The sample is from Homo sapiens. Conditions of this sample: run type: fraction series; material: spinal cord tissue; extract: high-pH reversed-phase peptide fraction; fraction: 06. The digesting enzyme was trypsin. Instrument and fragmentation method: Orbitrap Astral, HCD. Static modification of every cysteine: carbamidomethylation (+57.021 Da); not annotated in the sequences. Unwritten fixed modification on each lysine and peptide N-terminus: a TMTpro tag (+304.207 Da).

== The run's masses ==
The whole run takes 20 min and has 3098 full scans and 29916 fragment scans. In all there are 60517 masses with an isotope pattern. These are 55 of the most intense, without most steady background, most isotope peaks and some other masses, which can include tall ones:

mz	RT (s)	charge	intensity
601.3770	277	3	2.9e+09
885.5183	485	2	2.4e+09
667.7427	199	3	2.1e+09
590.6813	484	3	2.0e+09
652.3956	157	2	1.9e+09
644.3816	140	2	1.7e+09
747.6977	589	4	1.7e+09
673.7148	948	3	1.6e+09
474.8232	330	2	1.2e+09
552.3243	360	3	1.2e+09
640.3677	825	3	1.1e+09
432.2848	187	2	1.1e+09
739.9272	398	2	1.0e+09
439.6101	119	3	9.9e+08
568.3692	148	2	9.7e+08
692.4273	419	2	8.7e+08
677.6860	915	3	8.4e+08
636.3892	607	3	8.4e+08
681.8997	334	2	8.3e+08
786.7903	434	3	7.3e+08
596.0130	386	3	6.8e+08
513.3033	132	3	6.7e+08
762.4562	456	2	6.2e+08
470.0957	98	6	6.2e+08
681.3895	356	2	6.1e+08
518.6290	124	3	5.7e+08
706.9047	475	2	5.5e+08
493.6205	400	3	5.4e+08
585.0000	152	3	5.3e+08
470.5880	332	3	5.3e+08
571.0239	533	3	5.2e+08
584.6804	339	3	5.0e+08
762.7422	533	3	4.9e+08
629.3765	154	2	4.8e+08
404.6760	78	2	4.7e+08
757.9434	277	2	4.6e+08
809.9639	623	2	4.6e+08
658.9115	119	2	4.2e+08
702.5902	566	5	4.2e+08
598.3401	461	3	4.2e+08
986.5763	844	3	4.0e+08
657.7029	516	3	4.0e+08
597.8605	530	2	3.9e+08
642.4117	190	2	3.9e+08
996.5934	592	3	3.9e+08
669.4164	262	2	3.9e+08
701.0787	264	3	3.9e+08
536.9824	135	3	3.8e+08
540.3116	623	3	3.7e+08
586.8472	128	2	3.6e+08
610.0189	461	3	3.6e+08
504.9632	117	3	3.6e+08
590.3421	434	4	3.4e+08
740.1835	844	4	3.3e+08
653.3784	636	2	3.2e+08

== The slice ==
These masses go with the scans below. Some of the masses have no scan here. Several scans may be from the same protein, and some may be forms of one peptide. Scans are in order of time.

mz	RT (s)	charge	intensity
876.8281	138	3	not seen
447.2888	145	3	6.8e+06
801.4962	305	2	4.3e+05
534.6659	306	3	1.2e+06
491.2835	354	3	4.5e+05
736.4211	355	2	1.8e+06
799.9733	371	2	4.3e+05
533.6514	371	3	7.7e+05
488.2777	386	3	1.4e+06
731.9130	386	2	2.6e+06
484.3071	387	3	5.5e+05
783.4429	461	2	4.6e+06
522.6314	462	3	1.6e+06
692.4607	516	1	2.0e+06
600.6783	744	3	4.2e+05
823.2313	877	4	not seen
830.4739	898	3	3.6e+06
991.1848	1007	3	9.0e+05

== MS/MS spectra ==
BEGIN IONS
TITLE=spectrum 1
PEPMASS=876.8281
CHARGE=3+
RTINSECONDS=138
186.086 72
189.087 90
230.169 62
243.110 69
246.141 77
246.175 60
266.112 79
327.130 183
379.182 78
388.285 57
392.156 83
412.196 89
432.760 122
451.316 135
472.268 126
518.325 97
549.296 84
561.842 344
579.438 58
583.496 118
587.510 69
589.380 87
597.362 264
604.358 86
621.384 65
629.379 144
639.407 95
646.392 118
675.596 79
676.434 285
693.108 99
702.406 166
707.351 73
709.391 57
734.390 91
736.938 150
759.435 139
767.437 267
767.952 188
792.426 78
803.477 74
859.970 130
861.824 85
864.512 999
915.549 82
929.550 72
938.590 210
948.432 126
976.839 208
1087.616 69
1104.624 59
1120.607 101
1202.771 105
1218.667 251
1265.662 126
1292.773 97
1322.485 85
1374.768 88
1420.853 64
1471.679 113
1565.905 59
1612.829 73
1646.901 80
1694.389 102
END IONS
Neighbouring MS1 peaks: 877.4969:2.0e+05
Annotated peaks: 451.316 is y1 +K; 639.407 is y3 +ST; 864.512 is y6 +PGA; 432.760 is y6++; 1265.662 is y10; 938.590 is b3 +KSN; 518.325 is b4++ +P; 561.842 is b5++ +S; 597.362 is b6++ +A; 1292.773 is b7 +V; 1420.853 is b9 +AG; 767.952 is b10++ +N; 621.384 is y3-H2O; 709.391 is y12-H2O++; 702.406 is b9-NH3++; 759.435 is b10-NH3++; 1646.901 is b11-NH3; 243.110 is AGN internal
First choice: KSNPSAVAGNETPGASTK
Confidence: 99%
Source protein: Tight junction protein 2 (TJP2, Q9UDY2)

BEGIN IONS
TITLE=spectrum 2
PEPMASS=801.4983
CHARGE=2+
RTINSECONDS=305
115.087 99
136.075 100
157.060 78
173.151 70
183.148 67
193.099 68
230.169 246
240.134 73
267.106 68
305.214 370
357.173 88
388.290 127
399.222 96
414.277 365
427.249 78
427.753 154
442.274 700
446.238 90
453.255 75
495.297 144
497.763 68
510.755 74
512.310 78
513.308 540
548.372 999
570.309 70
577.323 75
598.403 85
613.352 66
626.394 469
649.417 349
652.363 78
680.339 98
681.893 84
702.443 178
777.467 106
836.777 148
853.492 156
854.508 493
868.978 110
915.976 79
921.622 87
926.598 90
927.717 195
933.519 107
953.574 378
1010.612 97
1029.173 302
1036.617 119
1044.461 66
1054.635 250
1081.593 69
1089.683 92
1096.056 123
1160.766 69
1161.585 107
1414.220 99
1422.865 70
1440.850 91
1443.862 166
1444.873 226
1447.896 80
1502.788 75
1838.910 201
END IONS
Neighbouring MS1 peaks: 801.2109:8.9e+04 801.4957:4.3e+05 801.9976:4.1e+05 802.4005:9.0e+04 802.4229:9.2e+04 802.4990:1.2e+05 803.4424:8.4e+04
Annotated peaks: 548.372 is y2 +PK; 649.417 is y3 +T; 1089.683 is y7; 442.274 is b1 +H; 513.308 is b2 +A; 626.394 is b3 +L; 854.508 is b5 +LD; 427.753 is b5++; 953.574 is b6 +V; 1054.635 is b7 +T; 495.297 is b2-H2O; 1036.617 is b7-H2O; 414.277 is a1; 598.403 is a3; 305.214 is tag ion
First choice: HALLDVTPK
Confidence: 98%
Source protein: Tight junction protein 2 (TJP2, Q9UDY2)

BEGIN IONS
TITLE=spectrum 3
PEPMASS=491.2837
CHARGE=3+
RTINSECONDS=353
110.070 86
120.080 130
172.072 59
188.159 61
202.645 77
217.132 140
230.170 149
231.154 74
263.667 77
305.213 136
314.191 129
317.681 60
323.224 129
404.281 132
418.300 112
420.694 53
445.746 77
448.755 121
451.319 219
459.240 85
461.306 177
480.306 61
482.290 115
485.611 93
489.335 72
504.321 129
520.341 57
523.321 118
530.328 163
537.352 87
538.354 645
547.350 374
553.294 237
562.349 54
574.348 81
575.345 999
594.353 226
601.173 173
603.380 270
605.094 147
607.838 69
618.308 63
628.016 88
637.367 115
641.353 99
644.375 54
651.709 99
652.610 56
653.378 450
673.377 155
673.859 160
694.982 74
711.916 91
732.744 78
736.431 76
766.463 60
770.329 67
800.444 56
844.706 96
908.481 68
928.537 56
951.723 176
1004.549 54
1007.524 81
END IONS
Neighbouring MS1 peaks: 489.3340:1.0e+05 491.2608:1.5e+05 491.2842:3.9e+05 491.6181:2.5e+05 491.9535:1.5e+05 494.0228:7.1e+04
Annotated peaks: 451.319 is y1 +K; 538.354 is y2 +S; 653.378 is y3 +D; 800.444 is y4 +F; 404.281 is b1 +V; 461.306 is b2 +G; 575.345 is b3 +N; 520.341 is y2-H2O; 547.350 is a3; 485.611 is prec-NH3+++; 120.080 is immonium F; 305.213 is tag ion
First choice: VGNPFDSK
Confidence: 99%
Source protein: Aldehyde dehydrogenase, mitochondrial (ALDH2, P05091)

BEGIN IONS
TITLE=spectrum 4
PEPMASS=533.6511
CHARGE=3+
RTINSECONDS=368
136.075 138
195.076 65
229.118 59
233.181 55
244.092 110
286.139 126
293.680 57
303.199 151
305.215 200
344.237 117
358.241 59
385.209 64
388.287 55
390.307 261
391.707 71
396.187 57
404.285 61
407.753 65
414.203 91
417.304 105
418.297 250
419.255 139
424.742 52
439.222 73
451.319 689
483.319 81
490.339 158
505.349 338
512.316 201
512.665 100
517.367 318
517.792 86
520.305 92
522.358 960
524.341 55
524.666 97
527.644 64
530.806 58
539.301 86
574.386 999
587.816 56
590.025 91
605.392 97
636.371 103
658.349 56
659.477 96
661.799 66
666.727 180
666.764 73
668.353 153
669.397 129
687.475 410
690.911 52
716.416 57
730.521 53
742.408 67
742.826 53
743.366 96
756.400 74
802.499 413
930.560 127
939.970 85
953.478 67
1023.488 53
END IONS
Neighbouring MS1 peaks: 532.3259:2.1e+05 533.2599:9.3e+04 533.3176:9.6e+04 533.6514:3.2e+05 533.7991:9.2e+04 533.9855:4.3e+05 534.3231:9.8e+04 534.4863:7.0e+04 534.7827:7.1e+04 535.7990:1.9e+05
Annotated peaks: 451.319 is y1 +K; 522.358 is y2 +A; 669.397 is y3 +M(+15.99); 418.297 is b1 +I; 517.367 is b2 +V; 574.386 is b3 +G; 687.475 is b4 +L; 802.499 is b5 +D; 930.560 is b6 +Q; 605.392 is y3-CH4SO; 390.307 is a1; 659.477 is a4; 512.316 is prec-CH4SO+++; 527.644 is prec-H2O+++; 229.118 is LD internal; 244.092 is DQ internal; 286.139 is GLD internal; 385.209 is VGLD internal; 305.215 is tag ion
First choice: IVGLDQM(+15.99)AK
Confidence: 99%
Source protein: Myosin-11 (MYH11, P35749)

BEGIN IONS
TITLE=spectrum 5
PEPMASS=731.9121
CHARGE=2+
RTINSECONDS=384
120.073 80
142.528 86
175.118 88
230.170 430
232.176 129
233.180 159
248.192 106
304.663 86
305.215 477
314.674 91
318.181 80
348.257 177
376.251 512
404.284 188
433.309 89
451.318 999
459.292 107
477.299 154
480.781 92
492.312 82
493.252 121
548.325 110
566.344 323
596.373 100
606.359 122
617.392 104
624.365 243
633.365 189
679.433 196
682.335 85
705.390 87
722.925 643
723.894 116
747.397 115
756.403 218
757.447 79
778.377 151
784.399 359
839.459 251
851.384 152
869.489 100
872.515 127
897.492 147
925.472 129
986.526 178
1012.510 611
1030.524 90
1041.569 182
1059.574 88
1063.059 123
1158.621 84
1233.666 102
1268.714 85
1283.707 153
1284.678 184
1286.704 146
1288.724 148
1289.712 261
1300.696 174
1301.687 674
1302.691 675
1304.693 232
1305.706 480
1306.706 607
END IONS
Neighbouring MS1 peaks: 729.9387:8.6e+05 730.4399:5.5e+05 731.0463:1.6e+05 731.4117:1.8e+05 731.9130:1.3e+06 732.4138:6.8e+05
Annotated peaks: 451.318 is y1 +K; 566.344 is y2 +D; 679.433 is y3 +L; 839.459 is y4 +C; 986.526 is y5 +F; 376.251 is b1 +A; 477.299 is b2 +T; 624.365 is b3 +F; 784.399 is b4 +C; 897.492 is b5 +L; 1012.510 is b6 +D; 433.309 is y1-H2O; 459.292 is b2-H2O; 606.359 is b3-H2O; 348.257 is a1; 596.373 is a3; 756.403 is a4; 869.489 is a5; 305.215 is tag ion
First choice: ATFCLDK
Confidence: 99%
Source protein: Membrane-associated progesterone receptor component 1 (PGRMC1, O00264) (or a close relative)

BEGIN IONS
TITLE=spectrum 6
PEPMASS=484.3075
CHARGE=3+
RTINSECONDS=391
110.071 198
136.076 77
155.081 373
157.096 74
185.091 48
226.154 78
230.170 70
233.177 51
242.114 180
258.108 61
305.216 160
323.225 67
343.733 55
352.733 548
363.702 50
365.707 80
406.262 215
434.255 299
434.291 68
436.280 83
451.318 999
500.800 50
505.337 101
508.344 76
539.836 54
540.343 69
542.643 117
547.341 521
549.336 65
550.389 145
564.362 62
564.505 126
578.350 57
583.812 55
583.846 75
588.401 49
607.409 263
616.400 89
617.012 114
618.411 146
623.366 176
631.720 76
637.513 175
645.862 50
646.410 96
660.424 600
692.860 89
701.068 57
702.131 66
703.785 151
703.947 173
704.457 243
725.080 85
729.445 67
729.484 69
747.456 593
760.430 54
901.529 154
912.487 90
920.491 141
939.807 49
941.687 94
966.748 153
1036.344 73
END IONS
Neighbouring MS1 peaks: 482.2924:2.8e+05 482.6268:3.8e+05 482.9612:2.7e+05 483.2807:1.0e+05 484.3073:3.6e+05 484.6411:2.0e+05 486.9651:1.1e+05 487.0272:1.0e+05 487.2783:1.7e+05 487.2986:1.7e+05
Annotated peaks: 451.318 is y1 +K; 550.389 is y2 +V; 607.409 is y3 +G; 704.457 is y4 +P; 352.733 is y4++; 434.255 is b1 +E; 547.341 is b2 +L; 660.424 is b3 +L; 747.456 is b4 +S; 901.529 is b6 +PG; 434.291 is y1-NH3; 729.445 is b4-H2O; 406.262 is a1; 155.081 is PG internal; 157.096 is GV internal; 185.091 is SP internal; 242.114 is SPG internal; 305.216 is tag ion
First choice: ELLSPGVK
Confidence: 99%
Source protein: Ubiquitin carboxyl-terminal hydrolase 10 (USP10, Q14694)

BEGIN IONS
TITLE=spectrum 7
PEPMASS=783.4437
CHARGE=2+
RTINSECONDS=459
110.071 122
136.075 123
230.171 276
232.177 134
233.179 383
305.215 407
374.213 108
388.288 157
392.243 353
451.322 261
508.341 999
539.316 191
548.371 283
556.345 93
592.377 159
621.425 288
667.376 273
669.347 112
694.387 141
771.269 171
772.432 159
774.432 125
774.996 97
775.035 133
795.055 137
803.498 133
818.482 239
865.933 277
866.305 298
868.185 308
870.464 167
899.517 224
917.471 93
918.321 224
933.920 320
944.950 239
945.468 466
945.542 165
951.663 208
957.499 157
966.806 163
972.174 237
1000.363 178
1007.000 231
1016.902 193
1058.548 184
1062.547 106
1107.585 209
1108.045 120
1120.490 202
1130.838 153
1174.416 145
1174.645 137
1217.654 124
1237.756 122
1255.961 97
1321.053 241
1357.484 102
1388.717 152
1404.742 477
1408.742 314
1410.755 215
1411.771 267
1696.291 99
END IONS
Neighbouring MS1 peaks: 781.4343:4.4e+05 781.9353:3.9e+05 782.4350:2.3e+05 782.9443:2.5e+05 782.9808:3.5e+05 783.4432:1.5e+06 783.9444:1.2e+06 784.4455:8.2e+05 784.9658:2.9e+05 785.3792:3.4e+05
Annotated peaks: 451.322 is y1 +K; 508.341 is y2 +G; 621.425 is y3 +L; 899.517 is y5 +DY; 1174.645 is y7 +FQ; 392.243 is b1 +S; 539.316 is b2 +F; 667.376 is b3 +Q; 945.468 is b5 +DY; 1058.548 is b6 +L; 917.471 is a5; 774.432 is prec-H2O++; 136.075 is immonium Y; 305.215 is tag ion
First choice: SFQDYLGK
Confidence: 99%
Source protein: Guanine nucleotide-binding protein-like 1 (GNL1, P36915)

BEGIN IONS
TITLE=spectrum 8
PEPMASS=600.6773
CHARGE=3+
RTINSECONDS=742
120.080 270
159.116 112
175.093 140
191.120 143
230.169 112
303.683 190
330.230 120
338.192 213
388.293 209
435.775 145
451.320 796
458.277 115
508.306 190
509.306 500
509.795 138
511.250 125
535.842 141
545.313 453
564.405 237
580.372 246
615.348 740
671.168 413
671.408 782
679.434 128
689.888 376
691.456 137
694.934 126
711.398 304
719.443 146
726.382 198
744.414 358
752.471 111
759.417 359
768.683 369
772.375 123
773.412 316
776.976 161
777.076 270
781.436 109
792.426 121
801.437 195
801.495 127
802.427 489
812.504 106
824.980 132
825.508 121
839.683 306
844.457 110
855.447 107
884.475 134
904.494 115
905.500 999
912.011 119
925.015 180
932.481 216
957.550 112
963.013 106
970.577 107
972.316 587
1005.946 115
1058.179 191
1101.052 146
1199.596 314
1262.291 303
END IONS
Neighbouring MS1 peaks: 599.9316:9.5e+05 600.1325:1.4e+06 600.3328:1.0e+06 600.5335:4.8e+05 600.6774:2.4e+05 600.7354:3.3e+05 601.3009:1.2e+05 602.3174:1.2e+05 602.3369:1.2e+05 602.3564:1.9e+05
Annotated peaks: 451.320 is y1 +K; 580.372 is y2 +E; 711.398 is y3 +M; 509.306 is b2 +FG; 719.443 is b4 +PI; 905.500 is b6 +AD; 120.080 is immonium F
First choice: FGPIADIAMEK
Confidence: 99%
Source protein: Tight junction protein 2 (TJP2, Q9UDY2)

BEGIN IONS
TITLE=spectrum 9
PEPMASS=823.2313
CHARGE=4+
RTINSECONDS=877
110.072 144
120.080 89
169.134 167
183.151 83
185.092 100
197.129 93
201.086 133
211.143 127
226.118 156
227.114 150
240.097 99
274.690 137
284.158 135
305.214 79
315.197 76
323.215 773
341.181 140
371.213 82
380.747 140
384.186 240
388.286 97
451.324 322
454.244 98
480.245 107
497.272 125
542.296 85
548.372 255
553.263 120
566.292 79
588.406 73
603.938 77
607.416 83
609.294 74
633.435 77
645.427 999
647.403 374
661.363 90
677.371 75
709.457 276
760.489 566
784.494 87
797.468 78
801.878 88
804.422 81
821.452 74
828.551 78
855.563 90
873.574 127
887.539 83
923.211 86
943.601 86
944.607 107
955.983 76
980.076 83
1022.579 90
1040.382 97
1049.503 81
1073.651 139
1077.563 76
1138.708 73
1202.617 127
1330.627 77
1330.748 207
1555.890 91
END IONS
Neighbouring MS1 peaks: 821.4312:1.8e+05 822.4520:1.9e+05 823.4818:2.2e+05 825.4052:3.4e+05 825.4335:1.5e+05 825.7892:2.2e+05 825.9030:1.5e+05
Annotated peaks: 451.324 is y1 +K; 548.372 is y2 +P; 274.690 is y2++; 645.427 is y3 +P; 323.215 is y3++; 855.563 is y5 +PL; 1138.708 is y8 +PVS; 980.076 is y15++; 647.403 is b4; 760.489 is b5 +L; 873.574 is b6 +L; 944.607 is b7 +A; 1073.651 is b8 +E; 1330.748 is b10 +QE; 169.134 is VP-CO internal; 185.092 is SP internal; 197.129 is VP internal; 201.086 is AE internal; 211.143 is PL internal; 284.158 is PVS internal; 305.214 is tag ion
First choice: LASALLAEQEPQ(+0.98)PERLVPVSPLPPK with an M+1 precursor
Confidence: 85%
Source protein: Adenylyltransferase and sulfurtransferase MOCS3 (MOCS3, O95396)

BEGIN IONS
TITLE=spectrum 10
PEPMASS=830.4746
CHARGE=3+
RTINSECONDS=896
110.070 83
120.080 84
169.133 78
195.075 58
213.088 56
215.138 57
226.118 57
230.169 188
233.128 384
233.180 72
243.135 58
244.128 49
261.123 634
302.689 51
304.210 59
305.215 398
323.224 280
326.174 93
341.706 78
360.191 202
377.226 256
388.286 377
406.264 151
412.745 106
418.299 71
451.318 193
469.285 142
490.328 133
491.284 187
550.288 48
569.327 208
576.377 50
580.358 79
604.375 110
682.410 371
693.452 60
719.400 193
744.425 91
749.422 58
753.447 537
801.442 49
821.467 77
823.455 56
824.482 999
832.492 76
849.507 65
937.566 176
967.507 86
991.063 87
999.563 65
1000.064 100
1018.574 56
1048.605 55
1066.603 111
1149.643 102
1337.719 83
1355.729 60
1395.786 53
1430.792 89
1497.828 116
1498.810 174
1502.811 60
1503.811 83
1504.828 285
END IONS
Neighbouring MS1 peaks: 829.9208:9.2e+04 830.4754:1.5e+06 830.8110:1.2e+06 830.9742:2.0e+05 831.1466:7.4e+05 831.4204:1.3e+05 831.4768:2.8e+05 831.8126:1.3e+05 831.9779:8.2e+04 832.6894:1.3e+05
Annotated peaks: 491.284 is y4; 406.264 is b1 +T; 569.327 is b2 +Y; 682.410 is b3 +L; 753.447 is b4 +A; 824.482 is b5 +A; 937.566 is b6 +L; 1066.603 is b7 +E; 1395.786 is b10 +TLD; 1000.064 is b13++ +NGK; 1048.605 is b14++ +P; 1149.643 is b8-H2O; 991.063 is b13-H2O++; 360.191 is PYV internal; 604.375 is NGK internal; 719.400 is DNGK internal; 305.215 is tag ion
First choice: TYLAALETLDNGKPYVI
Confidence: 99%
Source protein: Aldehyde dehydrogenase, mitochondrial (ALDH2, P05091)

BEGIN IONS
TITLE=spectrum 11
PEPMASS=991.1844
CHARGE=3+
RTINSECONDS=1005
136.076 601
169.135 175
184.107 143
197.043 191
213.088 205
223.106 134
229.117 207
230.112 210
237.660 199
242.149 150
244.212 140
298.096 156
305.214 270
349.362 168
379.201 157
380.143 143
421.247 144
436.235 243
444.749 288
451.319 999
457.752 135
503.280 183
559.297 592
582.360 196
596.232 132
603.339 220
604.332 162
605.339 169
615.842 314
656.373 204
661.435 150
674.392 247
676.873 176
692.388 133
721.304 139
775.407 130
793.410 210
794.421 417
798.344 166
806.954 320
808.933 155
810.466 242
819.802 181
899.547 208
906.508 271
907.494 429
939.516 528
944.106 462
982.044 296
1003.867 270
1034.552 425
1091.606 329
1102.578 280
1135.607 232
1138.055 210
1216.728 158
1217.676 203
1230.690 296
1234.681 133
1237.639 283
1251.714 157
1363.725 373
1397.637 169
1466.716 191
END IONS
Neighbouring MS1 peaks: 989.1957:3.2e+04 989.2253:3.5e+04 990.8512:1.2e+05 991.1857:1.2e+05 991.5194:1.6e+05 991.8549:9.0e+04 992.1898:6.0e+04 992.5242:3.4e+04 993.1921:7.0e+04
Annotated peaks: 451.319 is y1 +K; 582.360 is y2 +M; 810.466 is y4 +DL; 939.516 is y5 +E; 1102.578 is y6 +Y; 605.339 is b2 +WN; 793.410 is b4 +ST; 906.508 is b5 +L; 1034.552 is b6 +Q; 1135.607 is b7 +T; 775.407 is b4-H2O; 1230.690 is b8-H2O; 380.143 is SYE internal; 136.076 is immonium Y; 305.214 is tag ion
First choice: WNSTLQTLVASYEAYEDLMK with an M+1 precursor
Confidence: 99%
Source protein: Tyrosine-protein phosphatase non-receptor type 23 (PTPN23, Q9H3S7)

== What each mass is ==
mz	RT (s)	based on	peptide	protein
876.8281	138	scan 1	KSNPSAVAGNETPGASTK	TJP2
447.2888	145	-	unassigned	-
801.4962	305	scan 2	HALLDVTPK	TJP2
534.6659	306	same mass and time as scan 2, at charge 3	HALLDVTPK	TJP2
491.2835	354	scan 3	VGNPFDSK	ALDH2
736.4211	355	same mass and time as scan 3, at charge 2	VGNPFDSK	ALDH2
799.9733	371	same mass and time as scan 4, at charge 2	IVGLDQM(+15.99)AK	MYH11
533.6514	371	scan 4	IVGLDQM(+15.99)AK	MYH11
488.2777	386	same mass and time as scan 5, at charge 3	ATFCLDK	PGRMC1 (or a close relative)
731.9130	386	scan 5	ATFCLDK	PGRMC1 (or a close relative)
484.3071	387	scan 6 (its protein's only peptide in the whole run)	ELLSPGVK	USP10 (rests on one peptide)
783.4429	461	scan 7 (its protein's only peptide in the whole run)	SFQDYLGK	GNL1 (rests on one peptide)
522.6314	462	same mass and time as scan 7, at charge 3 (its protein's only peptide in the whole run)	SFQDYLGK	GNL1 (rests on one peptide)
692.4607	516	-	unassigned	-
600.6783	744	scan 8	FGPIADIAMEK	TJP2
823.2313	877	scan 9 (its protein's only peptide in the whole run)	LASALLAEQEPQ(+0.98)PERLVPVSPLPPK with an M+1 precursor	MOCS3 (rests on one peptide)
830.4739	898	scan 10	TYLAALETLDNGKPYVI	ALDH2
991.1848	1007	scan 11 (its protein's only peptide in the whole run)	WNSTLQTLVASYEAYEDLMK with an M+1 precursor	PTPN23 (rests on one peptide)

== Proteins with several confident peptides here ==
- Scans 1, 2 and 8: 3 peptides of Tight junction protein 2 (TJP2, Q9UDY2). These scans cover residues 736-746, 788-796 and 1016-1033 of its 1190 residues.
- Scans 3 and 10: 2 peptides of Aldehyde dehydrogenase, mitochondrial (ALDH2, P05091). These scans cover residues 117-133 and 348-355 of its 517 residues.